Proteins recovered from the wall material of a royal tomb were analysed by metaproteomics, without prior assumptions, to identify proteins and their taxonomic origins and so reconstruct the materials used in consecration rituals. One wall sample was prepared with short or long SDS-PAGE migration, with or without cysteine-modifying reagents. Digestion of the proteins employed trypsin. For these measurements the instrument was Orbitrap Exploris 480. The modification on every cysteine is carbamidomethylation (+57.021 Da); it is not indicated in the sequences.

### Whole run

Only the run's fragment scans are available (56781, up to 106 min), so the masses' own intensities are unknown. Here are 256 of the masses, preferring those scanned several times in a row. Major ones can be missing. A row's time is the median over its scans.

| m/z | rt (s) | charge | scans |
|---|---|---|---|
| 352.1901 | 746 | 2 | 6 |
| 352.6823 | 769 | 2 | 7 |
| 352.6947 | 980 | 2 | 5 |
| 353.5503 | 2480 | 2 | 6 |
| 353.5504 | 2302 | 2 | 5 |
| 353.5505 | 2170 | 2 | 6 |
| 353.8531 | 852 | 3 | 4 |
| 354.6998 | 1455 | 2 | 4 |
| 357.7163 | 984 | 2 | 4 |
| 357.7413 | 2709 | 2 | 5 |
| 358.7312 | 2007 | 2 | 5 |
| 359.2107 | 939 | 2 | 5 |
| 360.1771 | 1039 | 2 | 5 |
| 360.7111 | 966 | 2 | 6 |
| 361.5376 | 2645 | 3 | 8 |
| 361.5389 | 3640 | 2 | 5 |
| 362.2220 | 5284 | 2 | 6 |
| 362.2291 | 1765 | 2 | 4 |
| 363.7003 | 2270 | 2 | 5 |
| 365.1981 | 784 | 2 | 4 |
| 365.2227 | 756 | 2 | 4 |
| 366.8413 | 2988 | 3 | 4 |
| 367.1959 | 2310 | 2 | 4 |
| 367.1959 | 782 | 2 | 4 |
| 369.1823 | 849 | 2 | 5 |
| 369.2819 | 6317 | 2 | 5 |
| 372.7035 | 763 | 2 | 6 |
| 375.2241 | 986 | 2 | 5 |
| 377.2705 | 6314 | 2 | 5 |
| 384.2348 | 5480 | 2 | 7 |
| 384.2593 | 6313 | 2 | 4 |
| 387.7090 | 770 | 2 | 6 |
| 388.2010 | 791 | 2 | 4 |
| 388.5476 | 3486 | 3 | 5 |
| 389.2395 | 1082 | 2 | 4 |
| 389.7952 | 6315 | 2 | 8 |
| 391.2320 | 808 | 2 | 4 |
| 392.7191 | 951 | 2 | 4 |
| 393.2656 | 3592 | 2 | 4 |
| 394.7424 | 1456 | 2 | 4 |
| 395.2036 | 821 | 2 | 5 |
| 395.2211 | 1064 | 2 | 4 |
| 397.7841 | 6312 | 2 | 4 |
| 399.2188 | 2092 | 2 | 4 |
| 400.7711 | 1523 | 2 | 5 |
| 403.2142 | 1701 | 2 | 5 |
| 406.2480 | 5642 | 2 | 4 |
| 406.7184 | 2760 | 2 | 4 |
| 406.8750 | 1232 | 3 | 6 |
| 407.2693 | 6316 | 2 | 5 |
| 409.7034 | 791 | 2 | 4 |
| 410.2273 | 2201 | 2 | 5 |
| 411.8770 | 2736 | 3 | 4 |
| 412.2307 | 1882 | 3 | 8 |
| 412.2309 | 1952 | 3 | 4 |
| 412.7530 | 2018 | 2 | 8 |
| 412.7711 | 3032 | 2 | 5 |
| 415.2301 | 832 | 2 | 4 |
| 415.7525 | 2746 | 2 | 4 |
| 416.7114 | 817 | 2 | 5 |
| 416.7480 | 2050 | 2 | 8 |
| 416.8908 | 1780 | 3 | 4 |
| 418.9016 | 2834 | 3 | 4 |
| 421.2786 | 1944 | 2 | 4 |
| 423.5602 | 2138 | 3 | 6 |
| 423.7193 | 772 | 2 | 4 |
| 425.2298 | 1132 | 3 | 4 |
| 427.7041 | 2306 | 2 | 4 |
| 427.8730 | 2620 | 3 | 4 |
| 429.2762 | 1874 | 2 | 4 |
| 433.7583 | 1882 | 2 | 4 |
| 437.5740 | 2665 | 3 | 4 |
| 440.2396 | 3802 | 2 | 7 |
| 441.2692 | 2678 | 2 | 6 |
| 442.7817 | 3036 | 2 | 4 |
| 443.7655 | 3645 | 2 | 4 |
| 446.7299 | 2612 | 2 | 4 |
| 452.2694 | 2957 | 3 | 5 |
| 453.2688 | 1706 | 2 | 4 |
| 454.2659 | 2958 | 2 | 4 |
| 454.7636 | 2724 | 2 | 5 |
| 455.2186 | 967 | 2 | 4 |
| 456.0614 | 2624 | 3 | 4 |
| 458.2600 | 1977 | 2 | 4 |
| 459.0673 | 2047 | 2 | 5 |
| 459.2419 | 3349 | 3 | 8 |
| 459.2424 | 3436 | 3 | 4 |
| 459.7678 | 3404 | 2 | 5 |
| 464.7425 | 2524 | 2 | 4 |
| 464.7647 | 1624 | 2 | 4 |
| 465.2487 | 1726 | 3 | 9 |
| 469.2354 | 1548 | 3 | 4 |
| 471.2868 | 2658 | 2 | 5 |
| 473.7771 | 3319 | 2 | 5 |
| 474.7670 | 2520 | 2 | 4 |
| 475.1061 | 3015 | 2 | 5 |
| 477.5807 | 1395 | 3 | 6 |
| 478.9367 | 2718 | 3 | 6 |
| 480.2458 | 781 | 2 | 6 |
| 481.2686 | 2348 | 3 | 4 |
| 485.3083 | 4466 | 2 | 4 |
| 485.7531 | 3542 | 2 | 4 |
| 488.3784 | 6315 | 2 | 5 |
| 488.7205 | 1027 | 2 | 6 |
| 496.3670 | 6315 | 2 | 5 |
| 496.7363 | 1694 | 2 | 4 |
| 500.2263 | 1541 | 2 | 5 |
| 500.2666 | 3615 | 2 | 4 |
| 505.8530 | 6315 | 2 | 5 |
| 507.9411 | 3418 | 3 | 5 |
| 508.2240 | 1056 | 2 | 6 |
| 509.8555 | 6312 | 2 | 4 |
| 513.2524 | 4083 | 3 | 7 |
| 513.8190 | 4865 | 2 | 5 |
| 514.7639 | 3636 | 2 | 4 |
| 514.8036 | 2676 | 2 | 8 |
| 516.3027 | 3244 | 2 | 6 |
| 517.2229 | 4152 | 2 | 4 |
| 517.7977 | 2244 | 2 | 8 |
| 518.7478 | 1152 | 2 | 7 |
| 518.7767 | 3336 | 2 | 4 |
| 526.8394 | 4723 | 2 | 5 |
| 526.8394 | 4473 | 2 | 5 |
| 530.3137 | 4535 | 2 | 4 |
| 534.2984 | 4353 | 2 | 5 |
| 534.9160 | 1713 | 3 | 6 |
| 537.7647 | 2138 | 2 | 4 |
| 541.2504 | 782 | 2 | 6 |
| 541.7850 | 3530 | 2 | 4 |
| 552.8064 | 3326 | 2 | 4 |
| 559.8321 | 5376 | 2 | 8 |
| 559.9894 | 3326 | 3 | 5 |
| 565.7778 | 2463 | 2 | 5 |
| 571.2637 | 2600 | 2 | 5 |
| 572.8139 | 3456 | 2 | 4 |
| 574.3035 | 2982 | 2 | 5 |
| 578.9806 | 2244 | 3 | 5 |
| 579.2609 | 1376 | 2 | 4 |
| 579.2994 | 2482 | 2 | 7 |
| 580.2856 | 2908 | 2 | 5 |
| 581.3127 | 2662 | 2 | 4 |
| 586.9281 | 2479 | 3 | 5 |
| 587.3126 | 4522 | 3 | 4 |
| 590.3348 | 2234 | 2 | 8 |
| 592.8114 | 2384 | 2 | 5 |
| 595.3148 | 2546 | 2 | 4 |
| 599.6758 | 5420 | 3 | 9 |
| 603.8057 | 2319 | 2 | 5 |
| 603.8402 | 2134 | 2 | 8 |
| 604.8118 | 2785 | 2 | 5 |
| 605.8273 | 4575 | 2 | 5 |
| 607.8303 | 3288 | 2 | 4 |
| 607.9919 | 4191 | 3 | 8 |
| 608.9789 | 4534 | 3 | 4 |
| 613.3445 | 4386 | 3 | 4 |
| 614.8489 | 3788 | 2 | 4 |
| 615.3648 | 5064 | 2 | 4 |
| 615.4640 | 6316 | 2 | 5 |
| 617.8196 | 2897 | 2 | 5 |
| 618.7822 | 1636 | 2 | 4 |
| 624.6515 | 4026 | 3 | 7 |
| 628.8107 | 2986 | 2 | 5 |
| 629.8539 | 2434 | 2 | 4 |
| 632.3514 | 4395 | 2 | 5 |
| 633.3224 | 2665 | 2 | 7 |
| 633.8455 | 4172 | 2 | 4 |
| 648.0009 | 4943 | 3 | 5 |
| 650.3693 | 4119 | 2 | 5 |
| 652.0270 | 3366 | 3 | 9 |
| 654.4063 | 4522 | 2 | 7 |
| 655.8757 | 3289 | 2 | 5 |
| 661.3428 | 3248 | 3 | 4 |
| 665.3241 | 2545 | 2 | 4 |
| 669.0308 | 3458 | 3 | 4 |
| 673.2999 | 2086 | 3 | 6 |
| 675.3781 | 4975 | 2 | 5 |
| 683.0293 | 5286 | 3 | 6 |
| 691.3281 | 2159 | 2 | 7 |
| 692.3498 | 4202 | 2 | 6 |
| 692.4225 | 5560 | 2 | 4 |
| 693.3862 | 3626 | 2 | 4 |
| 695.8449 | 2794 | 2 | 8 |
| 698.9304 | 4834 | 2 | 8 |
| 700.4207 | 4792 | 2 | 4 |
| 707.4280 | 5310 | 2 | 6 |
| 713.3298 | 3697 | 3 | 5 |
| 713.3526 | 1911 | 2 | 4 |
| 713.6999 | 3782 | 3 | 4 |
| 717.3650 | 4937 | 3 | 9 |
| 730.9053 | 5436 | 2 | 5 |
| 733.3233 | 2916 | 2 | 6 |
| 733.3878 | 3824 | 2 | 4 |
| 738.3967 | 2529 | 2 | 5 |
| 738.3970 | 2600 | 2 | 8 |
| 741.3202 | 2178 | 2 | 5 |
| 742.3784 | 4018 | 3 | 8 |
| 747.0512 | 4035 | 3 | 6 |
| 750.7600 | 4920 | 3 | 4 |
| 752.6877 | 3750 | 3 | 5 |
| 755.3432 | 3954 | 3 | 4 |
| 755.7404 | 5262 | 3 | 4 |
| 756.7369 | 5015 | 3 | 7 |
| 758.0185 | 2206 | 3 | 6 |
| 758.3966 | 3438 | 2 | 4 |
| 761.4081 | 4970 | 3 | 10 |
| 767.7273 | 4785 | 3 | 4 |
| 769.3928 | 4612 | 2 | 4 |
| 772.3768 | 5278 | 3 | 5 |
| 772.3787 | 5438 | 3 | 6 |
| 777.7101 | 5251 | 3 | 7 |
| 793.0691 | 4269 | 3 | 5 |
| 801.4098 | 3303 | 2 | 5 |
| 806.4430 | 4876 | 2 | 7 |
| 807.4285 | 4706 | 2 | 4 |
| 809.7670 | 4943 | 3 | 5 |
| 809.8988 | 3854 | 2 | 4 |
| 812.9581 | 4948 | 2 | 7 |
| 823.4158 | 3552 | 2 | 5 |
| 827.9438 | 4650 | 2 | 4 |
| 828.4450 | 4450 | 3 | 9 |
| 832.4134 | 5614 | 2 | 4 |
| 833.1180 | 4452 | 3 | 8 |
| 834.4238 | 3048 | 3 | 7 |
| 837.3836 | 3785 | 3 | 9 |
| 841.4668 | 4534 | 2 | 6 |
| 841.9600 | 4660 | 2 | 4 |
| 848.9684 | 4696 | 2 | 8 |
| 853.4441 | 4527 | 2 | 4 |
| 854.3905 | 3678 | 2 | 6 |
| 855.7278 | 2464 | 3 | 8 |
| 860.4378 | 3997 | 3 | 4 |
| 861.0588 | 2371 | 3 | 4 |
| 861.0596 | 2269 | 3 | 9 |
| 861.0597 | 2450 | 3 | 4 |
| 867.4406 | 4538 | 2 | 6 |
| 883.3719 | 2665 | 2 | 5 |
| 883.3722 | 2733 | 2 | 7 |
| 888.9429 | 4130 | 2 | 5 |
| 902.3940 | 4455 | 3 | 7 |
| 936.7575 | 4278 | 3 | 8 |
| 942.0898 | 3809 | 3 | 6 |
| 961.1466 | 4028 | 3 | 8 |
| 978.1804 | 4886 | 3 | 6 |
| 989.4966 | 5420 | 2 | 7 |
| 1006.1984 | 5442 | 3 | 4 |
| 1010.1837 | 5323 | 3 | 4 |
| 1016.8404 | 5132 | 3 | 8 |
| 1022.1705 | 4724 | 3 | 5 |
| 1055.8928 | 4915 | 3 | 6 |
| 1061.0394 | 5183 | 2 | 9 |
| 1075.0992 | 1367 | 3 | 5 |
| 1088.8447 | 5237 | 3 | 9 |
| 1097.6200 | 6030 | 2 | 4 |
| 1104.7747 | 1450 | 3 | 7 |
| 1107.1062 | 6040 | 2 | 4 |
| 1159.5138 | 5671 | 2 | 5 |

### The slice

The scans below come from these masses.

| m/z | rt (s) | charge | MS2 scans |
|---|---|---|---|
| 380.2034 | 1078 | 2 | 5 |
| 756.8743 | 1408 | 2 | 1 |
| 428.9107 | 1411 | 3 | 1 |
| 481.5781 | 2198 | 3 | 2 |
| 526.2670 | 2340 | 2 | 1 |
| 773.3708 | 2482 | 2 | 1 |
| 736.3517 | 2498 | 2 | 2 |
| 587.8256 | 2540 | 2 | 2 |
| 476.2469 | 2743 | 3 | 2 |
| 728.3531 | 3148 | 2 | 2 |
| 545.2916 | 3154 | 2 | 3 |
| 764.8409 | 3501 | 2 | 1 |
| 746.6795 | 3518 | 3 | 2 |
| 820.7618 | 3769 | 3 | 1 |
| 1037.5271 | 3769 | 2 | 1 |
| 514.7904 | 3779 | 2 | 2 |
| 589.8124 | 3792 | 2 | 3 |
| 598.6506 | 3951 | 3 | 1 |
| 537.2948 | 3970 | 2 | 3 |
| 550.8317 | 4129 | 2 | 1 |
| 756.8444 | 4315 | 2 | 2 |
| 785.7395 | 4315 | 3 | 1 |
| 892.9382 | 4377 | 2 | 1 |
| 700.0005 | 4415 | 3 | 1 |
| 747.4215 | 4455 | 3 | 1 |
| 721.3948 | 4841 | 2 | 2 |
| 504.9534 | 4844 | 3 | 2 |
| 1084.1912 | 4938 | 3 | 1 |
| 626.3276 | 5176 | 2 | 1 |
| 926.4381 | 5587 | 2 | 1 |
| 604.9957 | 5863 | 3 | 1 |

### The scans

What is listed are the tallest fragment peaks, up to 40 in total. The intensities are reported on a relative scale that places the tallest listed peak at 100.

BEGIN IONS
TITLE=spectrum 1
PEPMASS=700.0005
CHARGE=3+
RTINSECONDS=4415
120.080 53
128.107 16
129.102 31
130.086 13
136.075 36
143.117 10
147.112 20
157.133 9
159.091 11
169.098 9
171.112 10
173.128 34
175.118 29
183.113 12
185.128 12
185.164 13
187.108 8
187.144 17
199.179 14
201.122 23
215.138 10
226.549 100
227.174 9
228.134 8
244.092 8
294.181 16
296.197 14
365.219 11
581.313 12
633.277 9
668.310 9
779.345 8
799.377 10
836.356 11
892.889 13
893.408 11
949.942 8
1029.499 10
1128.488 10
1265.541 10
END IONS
Labelled peaks:
y1: 147.112
y2: 294.181
y3: 365.219
y3^2+: 183.113
y7: 799.377
y10: 1128.488
y11: 1265.541
y11^2+: 633.277
y15^2+: 836.356
y16^2+: 892.889
b2: 201.122
y1-18: 129.102
y1-17: 130.086
b3-18: 296.197
a2: 173.128
TL-28 internal: 187.144
LL-28 internal: 199.179
TL internal: 215.138
LL internal: 227.174
DGA internal: 244.092
imm(F): 120.080
imm(Y): 136.075
ID: VTLLDGAYHDVDSSEMAFK (0.99)

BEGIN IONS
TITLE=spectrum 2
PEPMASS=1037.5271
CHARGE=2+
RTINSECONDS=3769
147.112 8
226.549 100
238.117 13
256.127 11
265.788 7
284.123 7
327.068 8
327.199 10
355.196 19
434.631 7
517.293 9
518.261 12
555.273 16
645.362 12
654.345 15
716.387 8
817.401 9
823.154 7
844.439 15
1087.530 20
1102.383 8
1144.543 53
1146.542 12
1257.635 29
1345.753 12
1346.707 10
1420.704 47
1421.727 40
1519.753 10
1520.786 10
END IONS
Labelled peaks:
y1: 147.112
y5: 517.293
y7: 645.362
y8: 716.387
y10: 844.439
y13: 1087.530
y14: 1144.543
y15: 1257.635
y16: 1420.704
y17: 1519.753
b6: 555.273
b7: 654.345
b8: 817.401
PSA-18 internal: 238.117
PSA internal: 256.127
GEP internal: 284.123
PSAV internal: 355.196
ID: LGEPSAVYIGGADGAAGAAEAVK (0.90)

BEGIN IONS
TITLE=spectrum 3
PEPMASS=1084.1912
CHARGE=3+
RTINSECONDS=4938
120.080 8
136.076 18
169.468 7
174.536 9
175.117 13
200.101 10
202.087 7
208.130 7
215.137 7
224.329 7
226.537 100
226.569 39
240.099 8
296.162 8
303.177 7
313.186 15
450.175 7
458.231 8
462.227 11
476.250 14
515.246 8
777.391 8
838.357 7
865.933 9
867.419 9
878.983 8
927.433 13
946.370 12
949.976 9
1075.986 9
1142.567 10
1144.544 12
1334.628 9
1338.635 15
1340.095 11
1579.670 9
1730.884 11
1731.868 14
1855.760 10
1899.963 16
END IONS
Labelled peaks:
y1: 175.117
y7: 777.391
y10: 1142.567
y16: 1730.884
y16^2+: 865.933
y18^2+: 949.976
y25^2+: 1338.635
b2: 200.101
b3: 313.186
b4: 476.250
b3-17: 296.162
b4-18: 458.231
imm(F): 120.080
imm(Y): 136.076
ID: QAIYVPADDYTDPAPATTFAHLDATTELSR (0.90)

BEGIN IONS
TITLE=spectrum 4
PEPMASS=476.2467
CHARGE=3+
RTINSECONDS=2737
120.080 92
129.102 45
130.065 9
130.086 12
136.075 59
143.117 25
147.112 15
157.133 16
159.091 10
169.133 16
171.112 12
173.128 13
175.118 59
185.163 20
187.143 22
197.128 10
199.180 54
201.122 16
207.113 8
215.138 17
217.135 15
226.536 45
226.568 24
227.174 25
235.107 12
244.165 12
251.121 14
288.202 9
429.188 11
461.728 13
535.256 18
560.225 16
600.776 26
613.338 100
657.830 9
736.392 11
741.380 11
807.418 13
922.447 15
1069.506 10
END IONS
Labelled peaks:
y1: 175.118
y5: 613.338
y7: 807.418
y8: 922.447
y8^2+: 461.728
y9: 1069.506
y9^2+: 535.256
y10^2+: 600.776
b2: 227.174
a2: 199.180
imm(F): 120.080
ID: ILMFDGHPNVQR (0.99)

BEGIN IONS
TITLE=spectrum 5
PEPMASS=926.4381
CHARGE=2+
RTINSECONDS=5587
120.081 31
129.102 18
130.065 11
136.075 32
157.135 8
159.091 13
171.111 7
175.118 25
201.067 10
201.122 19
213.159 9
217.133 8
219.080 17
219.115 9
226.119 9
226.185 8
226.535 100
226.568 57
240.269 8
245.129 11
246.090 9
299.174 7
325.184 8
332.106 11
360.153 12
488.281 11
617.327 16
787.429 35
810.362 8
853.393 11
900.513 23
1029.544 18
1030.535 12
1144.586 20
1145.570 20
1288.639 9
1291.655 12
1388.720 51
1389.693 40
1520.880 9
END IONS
Labelled peaks:
y1: 175.118
y4: 488.281
y5: 617.327
y7: 787.429
y8: 900.513
y9: 1029.544
y10: 1144.586
y11: 1291.655
y12: 1388.720
b2: 219.080
b2-18: 201.067
b3-18: 332.106
PFD internal: 360.153
imm(F): 120.081
ID: MSMNPFDEIAVEE[Methyl]AVR (0.80)

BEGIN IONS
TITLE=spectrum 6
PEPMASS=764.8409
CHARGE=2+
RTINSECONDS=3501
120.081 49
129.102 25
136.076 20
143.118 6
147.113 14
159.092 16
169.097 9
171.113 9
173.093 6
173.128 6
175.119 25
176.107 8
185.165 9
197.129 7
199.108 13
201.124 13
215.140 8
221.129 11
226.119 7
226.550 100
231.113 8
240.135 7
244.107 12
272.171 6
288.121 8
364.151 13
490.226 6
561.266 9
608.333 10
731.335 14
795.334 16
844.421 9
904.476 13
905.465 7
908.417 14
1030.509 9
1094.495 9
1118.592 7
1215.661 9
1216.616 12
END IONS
Labelled peaks:
y1: 147.113
y5: 490.226
y6: 561.266
y8: 795.334
y9: 908.417
y10: 1094.495
b3: 364.151
y1-18: 129.102
y8-64: 731.335
y9-64: 844.421
b2-18: 231.113
a2: 221.129
TDA internal: 288.121
imm(F): 120.081
imm(W): 159.092
ID: FTDAWLSM[Oxidation]AGNGDK (0.99)

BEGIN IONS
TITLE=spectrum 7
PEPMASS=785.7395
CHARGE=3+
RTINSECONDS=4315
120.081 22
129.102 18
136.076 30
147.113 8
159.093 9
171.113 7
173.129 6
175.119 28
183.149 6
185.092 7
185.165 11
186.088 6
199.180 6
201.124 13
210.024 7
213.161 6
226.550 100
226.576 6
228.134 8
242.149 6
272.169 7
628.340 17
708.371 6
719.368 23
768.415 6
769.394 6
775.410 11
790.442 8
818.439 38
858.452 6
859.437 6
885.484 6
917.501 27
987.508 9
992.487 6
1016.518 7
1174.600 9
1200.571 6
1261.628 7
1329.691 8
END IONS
Labelled peaks: nothing assigned
ID: no peptide assigned

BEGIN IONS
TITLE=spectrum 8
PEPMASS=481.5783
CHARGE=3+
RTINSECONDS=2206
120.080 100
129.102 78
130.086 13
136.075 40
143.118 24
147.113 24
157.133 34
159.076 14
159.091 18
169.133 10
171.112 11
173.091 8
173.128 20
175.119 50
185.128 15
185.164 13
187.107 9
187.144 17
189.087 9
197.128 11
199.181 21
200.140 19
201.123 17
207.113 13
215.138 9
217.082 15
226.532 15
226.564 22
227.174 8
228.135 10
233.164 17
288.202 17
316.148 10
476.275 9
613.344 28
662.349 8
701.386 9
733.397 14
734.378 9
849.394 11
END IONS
Compared with scan 4, the neutral mass is about 15.99 Da heavier. The peaks in common include that scan's b2, y1 and y5.
Labelled peaks:
y1: 175.119
y5: 613.344
b2: 227.174
a2: 199.181
imm(F): 120.080
ID: ILM[Oxidation]FDGHPNVQR (0.90)

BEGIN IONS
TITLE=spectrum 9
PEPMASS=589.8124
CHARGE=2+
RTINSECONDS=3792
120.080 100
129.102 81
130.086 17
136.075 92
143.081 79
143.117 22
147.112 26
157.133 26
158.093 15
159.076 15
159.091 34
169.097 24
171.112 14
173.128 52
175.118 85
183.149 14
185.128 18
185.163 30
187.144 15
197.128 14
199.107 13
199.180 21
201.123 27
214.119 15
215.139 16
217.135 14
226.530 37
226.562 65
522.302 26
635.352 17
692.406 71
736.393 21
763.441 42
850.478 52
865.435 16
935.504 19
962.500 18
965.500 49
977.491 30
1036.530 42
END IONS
Labelled peaks:
y1: 175.118
y4: 522.302
y6: 692.406
y7: 763.441
y8: 850.478
y9: 965.500
y10: 1036.530
b2: 143.081
b3: 214.119
y1-17: 158.093
GL-28 internal: 143.117
SA internal: 159.076
GL internal: 171.112
LS-28 internal: 173.128
LS internal: 201.123
imm(F): 120.080
ID: AAADSAGLSLFR (0.99)

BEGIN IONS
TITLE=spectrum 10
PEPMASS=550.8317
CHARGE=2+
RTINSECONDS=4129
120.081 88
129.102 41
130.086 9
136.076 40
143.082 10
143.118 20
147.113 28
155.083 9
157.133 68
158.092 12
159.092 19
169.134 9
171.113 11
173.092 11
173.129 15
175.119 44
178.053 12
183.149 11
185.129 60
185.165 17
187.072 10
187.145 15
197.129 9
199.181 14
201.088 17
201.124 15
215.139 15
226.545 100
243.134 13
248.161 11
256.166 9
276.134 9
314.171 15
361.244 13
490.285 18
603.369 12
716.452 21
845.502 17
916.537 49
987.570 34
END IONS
Labelled peaks:
y1: 147.113
y2: 248.161
y3: 361.244
y4: 490.285
y5: 603.369
y6: 716.452
y7: 845.502
y8: 916.537
y9: 987.570
b2: 185.129
b3: 256.166
y1-18: 129.102
y1-17: 130.086
a2: 157.133
AEL internal: 314.171
ID: IAAELLELTK (0.99)

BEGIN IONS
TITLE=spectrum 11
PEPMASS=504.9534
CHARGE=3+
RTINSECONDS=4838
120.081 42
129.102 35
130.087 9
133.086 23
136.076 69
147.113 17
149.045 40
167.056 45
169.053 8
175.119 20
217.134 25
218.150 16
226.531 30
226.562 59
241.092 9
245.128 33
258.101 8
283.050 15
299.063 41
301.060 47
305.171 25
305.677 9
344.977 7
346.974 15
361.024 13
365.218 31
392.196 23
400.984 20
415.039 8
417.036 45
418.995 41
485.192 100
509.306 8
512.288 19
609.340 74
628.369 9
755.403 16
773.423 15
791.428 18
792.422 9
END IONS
Labelled peaks:
y1: 147.113
y2: 218.150
y3: 365.218
y4: 512.288
y5: 609.340
y5^2+: 305.171
b6: 628.369
b7: 791.428
y1-18: 129.102
y1-17: 130.087
b5-18: 509.306
b7-18: 773.423
PFF internal: 392.196
imm(F): 120.081
imm(Y): 136.076
ID: EGVKLTYLPFFAK (0.99)

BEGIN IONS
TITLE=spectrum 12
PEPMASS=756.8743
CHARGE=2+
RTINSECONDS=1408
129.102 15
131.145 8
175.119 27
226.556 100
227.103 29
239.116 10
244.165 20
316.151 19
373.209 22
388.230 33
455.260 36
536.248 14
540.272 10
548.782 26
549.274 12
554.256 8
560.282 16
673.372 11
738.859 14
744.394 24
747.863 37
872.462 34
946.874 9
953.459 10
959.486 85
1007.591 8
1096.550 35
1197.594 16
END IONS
Labelled peaks:
y1: 175.119
y4: 388.230
y6: 560.282
y7: 673.372
y8: 744.394
y9: 872.462
y10: 959.486
y11: 1096.550
y11^2+: 548.782
y12: 1197.594
b3: 316.151
b5: 554.256
b9: 953.459
y11-17^2+: 540.272
b2-18: 227.103
b5-18: 536.248
prec-18^2+: 747.863
TH internal: 239.116
ID: [Acetyl]-TTATHSQALGDAAAR (0.99)

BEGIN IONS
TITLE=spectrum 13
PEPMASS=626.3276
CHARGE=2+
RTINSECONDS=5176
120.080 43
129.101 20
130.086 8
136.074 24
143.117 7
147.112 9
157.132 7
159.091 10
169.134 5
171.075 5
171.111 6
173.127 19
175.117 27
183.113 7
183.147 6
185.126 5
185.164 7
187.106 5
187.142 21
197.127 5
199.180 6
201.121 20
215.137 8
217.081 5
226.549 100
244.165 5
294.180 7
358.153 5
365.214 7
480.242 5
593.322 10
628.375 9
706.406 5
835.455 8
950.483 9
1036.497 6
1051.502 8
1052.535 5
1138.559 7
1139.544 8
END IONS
Labelled peaks:
y1: 147.112
y2: 294.180
y3: 365.214
y4: 480.242
y5: 593.322
y6: 706.406
y7: 835.455
y8: 950.483
y10: 1138.559
b2: 201.121
y1-18: 129.101
y1-17: 130.086
b2-18: 183.113
a2: 173.127
imm(F): 120.080
ID: LSTDELLDAFK (0.99)

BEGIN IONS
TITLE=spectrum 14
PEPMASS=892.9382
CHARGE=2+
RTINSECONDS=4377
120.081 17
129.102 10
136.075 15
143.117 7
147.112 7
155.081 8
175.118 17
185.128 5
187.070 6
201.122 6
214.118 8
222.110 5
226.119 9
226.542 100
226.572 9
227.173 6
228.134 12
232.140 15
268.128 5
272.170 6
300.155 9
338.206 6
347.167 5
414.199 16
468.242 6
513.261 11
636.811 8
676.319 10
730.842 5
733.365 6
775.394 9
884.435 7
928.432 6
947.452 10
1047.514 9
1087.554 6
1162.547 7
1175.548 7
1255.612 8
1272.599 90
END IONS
Labelled peaks:
y1: 175.118
y2: 232.140
y3: 347.167
y6: 676.319
y7: 775.394
y9: 947.452
y11: 1175.548
y12: 1272.599
y12^2+: 636.811
b2: 187.070
b3: 300.155
b4: 414.199
b5: 513.261
prec-17^2+: 884.435
NV internal: 214.118
LN internal: 228.134
ID: ADLNVPLDGDVITDDGR (0.99)

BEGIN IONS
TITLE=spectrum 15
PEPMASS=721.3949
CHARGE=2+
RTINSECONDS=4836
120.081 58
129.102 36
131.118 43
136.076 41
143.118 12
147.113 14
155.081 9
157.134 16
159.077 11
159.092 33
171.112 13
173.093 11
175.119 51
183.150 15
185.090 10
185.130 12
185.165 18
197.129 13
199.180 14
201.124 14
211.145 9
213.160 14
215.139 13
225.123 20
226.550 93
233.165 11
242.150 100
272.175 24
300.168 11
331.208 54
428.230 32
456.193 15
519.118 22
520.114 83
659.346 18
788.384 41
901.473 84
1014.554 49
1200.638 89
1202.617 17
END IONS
Labelled peaks:
y1: 175.119
y3: 331.208
y6: 659.346
y7: 788.384
y8: 901.473
y9: 1014.554
y10: 1200.638
b2: 242.150
b3: 428.230
b2-17: 225.123
imm(W): 159.092
ID: LQWILENVDGVR (0.75) / IQWILENVDGVR (0.25)
I/L variants: identical fragment masses.

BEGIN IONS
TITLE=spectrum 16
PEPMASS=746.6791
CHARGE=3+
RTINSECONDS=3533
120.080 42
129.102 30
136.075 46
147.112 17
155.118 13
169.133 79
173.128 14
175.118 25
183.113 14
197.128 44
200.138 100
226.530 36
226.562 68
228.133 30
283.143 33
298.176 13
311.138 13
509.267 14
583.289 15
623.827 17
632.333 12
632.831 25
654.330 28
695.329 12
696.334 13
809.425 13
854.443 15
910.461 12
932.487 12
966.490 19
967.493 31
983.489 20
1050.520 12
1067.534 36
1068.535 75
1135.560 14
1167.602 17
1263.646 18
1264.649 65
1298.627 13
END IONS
Labelled peaks:
y1: 175.118
y5: 583.289
y6: 654.330
y8: 854.443
y9: 983.489
y12: 1298.627
b2: 311.138
a2: 283.143
imm(F): 120.080
imm(Y): 136.075
ID: FYAGCQNVDTVESIAAEHAR (0.65) / FYAGCQNVDTVESLAAEHAR (0.25)
I/L variants: identical fragment masses.

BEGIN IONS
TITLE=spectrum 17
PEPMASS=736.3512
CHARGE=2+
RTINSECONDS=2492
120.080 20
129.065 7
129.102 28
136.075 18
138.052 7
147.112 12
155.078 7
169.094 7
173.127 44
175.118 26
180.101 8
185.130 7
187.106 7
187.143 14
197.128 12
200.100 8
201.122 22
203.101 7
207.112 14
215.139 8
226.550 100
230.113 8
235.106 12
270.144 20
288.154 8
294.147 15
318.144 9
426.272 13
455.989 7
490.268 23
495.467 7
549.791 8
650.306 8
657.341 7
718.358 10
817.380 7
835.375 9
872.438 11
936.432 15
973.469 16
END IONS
Labelled peaks:
y1: 147.112
y2: 294.147
y4: 490.268
y7: 835.375
y8: 936.432
b2: 201.122
b3: 288.154
y1-18: 129.102
y4-64: 426.272
y9-64: 973.469
b3-18: 270.144
a2: 173.127
imm(F): 120.080
ID: SLSFTTGQCPVM[Oxidation]K (0.99)

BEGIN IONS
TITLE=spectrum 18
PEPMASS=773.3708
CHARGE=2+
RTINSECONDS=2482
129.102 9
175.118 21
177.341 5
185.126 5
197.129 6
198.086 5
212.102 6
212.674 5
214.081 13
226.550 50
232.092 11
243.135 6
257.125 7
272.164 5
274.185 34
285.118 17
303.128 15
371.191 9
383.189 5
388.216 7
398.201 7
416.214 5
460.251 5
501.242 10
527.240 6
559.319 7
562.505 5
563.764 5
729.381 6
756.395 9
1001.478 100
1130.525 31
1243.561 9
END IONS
Labelled peaks:
y1: 175.118
y2: 274.185
y4: 460.251
y5: 559.319
y9: 1001.478
y9^2+: 501.242
y10: 1130.525
b3: 232.092
b4: 303.128
b5: 416.214
b3-18: 214.081
b4-18: 285.118
b5-18: 398.201
b6-18: 527.240
a5: 388.216
AL internal: 185.126
PN internal: 212.102
LE internal: 243.135
ID: SGSALEPNCAVADVR (0.99)

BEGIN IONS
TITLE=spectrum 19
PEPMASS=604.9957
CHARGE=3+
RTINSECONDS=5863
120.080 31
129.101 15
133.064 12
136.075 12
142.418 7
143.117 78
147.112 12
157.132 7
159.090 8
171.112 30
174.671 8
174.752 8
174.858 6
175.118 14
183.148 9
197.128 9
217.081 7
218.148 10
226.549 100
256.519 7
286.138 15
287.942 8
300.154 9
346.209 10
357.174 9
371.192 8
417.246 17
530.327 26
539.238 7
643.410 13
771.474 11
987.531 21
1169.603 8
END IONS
Labelled peaks:
y1: 147.112
y2: 218.148
y3: 346.209
y4: 417.246
y5: 530.327
y6: 643.410
y7: 771.474
y9: 987.531
b2: 171.112
b3: 300.154
b4: 371.192
y1-18: 129.101
a2: 143.117
SE internal: 217.081
AVD internal: 286.138
AAVD internal: 357.174
ID: GIEAAVDAVSEQLLAQAK (0.99)

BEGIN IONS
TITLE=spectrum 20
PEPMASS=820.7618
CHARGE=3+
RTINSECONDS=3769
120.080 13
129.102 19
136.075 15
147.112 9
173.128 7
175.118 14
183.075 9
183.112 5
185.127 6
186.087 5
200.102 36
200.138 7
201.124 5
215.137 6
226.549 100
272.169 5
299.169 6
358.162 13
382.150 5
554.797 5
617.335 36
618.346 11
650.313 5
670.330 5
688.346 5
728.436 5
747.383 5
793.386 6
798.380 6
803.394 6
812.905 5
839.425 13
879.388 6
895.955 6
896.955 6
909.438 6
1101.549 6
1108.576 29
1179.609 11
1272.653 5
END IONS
Labelled peaks:
y1: 175.118
y2: 272.169
y5: 617.335
y10: 1108.576
y10^2+: 554.797
y11: 1179.609
y16^2+: 839.425
y17^2+: 895.955
b2: 200.102
b3: 299.169
b6: 670.330
b2-17: 183.075
imm(F): 120.080
ID: AQVEEIIGQGQQAPSGHIPFTPR (0.90)

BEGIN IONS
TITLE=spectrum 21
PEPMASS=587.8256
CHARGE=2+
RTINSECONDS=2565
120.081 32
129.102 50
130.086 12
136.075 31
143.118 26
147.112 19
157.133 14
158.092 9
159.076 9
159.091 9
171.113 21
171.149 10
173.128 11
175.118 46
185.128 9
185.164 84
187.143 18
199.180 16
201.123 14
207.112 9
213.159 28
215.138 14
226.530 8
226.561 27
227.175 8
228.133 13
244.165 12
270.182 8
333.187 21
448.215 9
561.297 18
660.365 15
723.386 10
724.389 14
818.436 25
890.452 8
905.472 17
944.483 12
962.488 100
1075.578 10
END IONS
Labelled peaks:
y1: 175.118
y3: 333.187
y4: 448.215
y5: 561.297
y6: 660.365
y8: 818.436
y9: 905.472
y10: 962.488
y11: 1075.578
b2: 213.159
b3: 270.182
y1-17: 158.092
y10-18: 944.483
a2: 185.164
LG-28 internal: 143.118
GT internal: 159.076
LG internal: 171.113
TV-28 internal: 173.128
TV internal: 201.123
ID: VLGSGTVLDSAR (0.99)

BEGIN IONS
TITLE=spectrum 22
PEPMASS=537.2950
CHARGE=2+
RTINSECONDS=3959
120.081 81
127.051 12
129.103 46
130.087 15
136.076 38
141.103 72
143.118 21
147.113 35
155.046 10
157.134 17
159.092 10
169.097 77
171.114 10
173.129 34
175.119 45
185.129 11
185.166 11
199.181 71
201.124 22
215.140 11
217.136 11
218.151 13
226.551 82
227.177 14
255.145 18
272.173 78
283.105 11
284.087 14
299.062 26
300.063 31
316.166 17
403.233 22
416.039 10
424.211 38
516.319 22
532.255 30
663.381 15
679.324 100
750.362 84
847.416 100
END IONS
Labelled peaks:
y1: 175.119
y2: 272.173
y4: 532.255
y5: 679.324
y6: 750.362
y7: 847.416
y7^2+: 424.211
b2: 227.177
y2-17: 255.145
a2: 199.181
PA-28 internal: 141.103
PA internal: 169.097
PAF internal: 316.166
imm(F): 120.081
ID: LIPAFMEPR (0.99)

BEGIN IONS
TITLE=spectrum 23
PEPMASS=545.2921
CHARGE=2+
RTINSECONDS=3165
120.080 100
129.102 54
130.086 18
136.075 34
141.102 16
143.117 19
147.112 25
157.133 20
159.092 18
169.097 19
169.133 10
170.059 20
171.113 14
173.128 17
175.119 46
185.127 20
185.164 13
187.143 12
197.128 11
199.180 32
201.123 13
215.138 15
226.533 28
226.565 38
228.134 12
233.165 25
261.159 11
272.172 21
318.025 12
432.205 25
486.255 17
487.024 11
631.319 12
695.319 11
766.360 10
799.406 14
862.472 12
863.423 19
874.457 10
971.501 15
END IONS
Relative to scan 22, this peptide measures about 15.99 Da heavier. The peaks in common include that scan's y1 and y2. Moved by the same mass, divided by the ion's charge: that scan's y5 to 695.319, y6 to 766.360, y7 to 863.423, y7^2+ to 432.205.
Labelled peaks:
y1: 175.119
y2: 272.172
y5: 695.319
y6: 766.360
y7: 863.423
y7^2+: 432.205
y5-64: 631.319
y7-64: 799.406
a2: 199.180
imm(F): 120.080
ID: LIPAFM[Oxidation]EPR (0.99)

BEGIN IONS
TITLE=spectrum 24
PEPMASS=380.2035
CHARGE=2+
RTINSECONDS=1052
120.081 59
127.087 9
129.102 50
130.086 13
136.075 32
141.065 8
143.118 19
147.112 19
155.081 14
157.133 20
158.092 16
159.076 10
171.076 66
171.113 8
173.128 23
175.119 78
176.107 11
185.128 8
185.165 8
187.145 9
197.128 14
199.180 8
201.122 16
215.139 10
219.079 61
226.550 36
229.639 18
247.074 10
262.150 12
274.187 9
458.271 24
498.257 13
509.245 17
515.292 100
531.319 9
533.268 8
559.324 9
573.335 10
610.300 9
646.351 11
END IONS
Labelled peaks: nothing assigned
ID: none found

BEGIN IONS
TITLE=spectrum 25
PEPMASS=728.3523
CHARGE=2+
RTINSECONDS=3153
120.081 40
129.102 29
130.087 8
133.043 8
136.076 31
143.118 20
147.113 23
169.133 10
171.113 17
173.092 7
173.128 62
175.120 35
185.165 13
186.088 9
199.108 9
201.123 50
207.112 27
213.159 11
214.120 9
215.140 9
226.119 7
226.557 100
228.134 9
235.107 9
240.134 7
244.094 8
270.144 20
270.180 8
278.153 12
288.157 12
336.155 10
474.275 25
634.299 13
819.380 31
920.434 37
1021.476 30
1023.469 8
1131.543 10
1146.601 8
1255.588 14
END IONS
Relative to scan 17, the neutral mass is about 16.00 Da lighter. Shared peaks include that scan's b2, b3 and y1. Shifted by that mass: that scan's y2 to 278.153, y4 to 474.275, y7 to 819.380, y8 to 920.434.
Labelled peaks:
y1: 147.113
y2: 278.153
y4: 474.275
y5: 634.299
y7: 819.380
y8: 920.434
y9: 1021.476
y11: 1255.588
b2: 201.123
b3: 288.157
y1-18: 129.102
y1-17: 130.087
b3-18: 270.144
a2: 173.128
GQ internal: 186.088
SF-28 internal: 207.112
SF internal: 235.107
SFT internal: 336.155
imm(F): 120.081
imm(C(cam)): 133.043
ID: SLSFTTGQCPVMK (0.99)

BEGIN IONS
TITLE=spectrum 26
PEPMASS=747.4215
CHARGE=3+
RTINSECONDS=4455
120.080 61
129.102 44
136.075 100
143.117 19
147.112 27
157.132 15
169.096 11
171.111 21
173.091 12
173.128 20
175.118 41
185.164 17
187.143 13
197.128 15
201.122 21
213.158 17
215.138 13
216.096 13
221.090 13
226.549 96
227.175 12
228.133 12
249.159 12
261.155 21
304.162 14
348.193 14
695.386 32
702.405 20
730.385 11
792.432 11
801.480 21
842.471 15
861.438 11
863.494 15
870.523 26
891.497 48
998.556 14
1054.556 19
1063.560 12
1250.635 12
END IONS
Labelled peaks:
y1: 147.112
y2: 261.155
y6: 702.405
y7: 801.480
b6: 695.386
b6^2+: 348.193
b7: 792.432
b8: 891.497
b9: 1054.556
y1-18: 129.102
b3-18^2+: 175.118
imm(Y): 136.075
ID: RPLVNDPVYGSQLVTQLVNK (0.90)

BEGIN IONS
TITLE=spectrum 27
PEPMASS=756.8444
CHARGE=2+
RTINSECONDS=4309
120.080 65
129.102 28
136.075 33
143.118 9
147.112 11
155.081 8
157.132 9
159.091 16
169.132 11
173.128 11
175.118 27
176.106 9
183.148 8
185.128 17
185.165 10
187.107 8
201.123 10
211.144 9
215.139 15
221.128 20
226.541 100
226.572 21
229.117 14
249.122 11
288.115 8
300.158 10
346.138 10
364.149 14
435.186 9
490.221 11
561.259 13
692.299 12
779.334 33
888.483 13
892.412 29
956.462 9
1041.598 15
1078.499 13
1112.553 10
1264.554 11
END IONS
Compared with scan 6, this peptide measures about 15.99 Da lighter. The peaks in common include scan 6's b3, y1, y5 and y6. Moved by the same mass: scan 6's y8 to 779.334, y9 to 892.412, y10 to 1078.499.
Labelled peaks:
y1: 147.112
y5: 490.221
y6: 561.259
y7: 692.299
y8: 779.334
y9: 892.412
y10: 1078.499
y12: 1264.554
b2: 249.122
b3: 364.149
b4: 435.186
y1-18: 129.102
b3-18: 346.138
a2: 221.128
TDA internal: 288.115
imm(F): 120.080
imm(W): 159.091
ID: FTDAWLSMAGNGDK (0.99)

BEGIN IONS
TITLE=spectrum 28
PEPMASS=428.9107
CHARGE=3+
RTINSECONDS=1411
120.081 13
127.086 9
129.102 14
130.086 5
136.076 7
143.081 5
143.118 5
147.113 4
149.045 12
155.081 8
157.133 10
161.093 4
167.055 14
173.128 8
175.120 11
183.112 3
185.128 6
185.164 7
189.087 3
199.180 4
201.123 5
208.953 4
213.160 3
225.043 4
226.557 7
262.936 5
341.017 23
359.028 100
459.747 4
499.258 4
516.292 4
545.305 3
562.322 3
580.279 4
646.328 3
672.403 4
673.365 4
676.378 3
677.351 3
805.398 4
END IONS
Labelled peaks:
y1: 175.120
y4: 562.322
y5: 677.351
y6: 805.398
y7^2+: 459.747
y8^2+: 516.292
b2: 155.081
b9^2+: 499.258
y4-17: 545.305
a2: 127.086
ID: GPVLLQDHHLR (0.99)

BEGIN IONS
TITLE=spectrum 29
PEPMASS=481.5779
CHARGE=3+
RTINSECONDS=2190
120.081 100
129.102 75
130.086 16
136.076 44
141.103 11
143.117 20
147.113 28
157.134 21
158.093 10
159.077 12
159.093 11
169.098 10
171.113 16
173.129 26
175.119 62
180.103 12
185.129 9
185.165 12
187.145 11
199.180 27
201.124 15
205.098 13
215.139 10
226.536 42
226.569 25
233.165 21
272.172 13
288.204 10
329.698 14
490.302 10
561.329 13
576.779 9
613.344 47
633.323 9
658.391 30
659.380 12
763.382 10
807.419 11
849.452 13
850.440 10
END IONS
Relative to scan 4, the neutral mass is about 15.99 Da heavier. Shared peaks include scan 4's y1, y5 and y7.
Labelled peaks:
y1: 175.119
y5: 613.344
y7: 807.419
y1-17: 158.093
a2: 199.180
imm(F): 120.081
ID: ILM[Oxidation]FDGHPNVQR (0.90)

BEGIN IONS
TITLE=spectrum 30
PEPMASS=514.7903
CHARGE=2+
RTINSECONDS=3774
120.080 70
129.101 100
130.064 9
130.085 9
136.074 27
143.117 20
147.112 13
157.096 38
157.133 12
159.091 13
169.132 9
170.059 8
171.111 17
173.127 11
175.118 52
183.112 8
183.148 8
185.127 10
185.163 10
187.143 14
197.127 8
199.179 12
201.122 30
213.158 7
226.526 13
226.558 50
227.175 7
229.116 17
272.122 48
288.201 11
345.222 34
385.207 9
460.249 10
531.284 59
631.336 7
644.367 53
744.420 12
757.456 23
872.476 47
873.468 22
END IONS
Labelled peaks: nothing assigned
ID: no reliable match

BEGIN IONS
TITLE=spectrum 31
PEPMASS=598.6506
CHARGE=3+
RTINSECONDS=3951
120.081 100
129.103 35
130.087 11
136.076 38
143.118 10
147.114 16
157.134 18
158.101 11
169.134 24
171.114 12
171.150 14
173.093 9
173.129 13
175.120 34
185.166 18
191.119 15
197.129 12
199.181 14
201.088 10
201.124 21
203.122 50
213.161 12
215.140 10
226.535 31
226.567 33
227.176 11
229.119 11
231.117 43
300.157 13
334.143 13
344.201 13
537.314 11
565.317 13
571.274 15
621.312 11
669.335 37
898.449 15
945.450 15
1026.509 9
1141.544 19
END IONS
Labelled peaks:
y1: 175.120
y5: 565.317
y8: 898.449
y9: 1026.509
y10: 1141.544
y10^2+: 571.274
y12^2+: 669.335
b2: 231.117
b3: 344.201
a2: 203.122
PV-28 internal: 169.134
VI-28 internal: 185.166
PV internal: 197.129
IL-28 internal: 199.181
VI internal: 213.161
IL internal: 227.176
GFE internal: 334.143
imm(F): 120.081
ID: MVILPVDQGFEHGPVR (0.99)

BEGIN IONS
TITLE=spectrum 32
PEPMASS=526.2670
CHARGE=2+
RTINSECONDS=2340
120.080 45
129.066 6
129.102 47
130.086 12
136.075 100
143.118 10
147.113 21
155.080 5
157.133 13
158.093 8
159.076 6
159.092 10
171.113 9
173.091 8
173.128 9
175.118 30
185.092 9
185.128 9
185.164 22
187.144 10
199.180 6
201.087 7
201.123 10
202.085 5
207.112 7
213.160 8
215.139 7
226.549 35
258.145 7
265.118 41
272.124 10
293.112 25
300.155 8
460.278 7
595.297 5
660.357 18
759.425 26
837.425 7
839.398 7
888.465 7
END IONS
Labelled peaks:
y1: 147.113
y4: 460.278
y6: 660.357
y7: 759.425
y8: 888.465
b2: 293.112
y1-18: 129.102
y1-17: 130.086
y2-18: 258.145
a2: 265.118
VA-28 internal: 143.118
AL-28 internal: 157.133
VA internal: 171.113
AE-28 internal: 173.091
AL internal: 185.128
AE internal: 201.087
AEA internal: 272.124
EVA internal: 300.155
imm(Y): 136.075
ID: YEVAEALEK (0.90)

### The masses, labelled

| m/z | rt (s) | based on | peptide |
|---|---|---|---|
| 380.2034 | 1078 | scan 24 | unassigned |
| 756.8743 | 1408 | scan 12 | [Acetyl]-TTATHSQALGDAAAR |
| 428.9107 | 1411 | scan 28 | GPVLLQDHHLR |
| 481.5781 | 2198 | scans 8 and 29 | ILM[Oxidation]FDGHPNVQR |
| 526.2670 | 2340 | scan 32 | YEVAEALEK |
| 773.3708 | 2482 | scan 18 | SGSALEPNCAVADVR |
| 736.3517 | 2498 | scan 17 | SLSFTTGQCPVM[Oxidation]K |
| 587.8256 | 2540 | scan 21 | VLGSGTVLDSAR |
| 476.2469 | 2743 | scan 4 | ILMFDGHPNVQR |
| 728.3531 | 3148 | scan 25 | SLSFTTGQCPVMK |
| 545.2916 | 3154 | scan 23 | LIPAFM[Oxidation]EPR |
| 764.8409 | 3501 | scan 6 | FTDAWLSM[Oxidation]AGNGDK |
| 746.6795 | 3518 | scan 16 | FYAGCQNVDTVESIAAEHAR (I or L uncertain) |
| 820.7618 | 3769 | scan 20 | AQVEEIIGQGQQAPSGHIPFTPR |
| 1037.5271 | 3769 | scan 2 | LGEPSAVYIGGADGAAGAAEAVK |
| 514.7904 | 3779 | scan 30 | unassigned |
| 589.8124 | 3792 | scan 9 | AAADSAGLSLFR |
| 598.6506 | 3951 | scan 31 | MVILPVDQGFEHGPVR |
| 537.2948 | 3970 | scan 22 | LIPAFMEPR |
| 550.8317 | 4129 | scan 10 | IAAELLELTK |
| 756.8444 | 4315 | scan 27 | FTDAWLSMAGNGDK |
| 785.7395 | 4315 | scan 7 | unassigned |
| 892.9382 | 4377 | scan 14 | ADLNVPLDGDVITDDGR |
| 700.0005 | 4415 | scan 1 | VTLLDGAYHDVDSSEMAFK |
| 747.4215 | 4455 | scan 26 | RPLVNDPVYGSQLVTQLVNK |
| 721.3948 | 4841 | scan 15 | LQWILENVDGVR (I or L uncertain) |
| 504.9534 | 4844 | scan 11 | EGVKLTYLPFFAK |
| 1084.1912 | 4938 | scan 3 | QAIYVPADDYTDPAPATTFAHLDATTELSR |
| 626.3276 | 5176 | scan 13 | LSTDELLDAFK |
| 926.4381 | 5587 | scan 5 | MSMNPFDEIAVEE[Methyl]AVR (uncertain) |
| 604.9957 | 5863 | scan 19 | GIEAAVDAVSEQLLAQAK |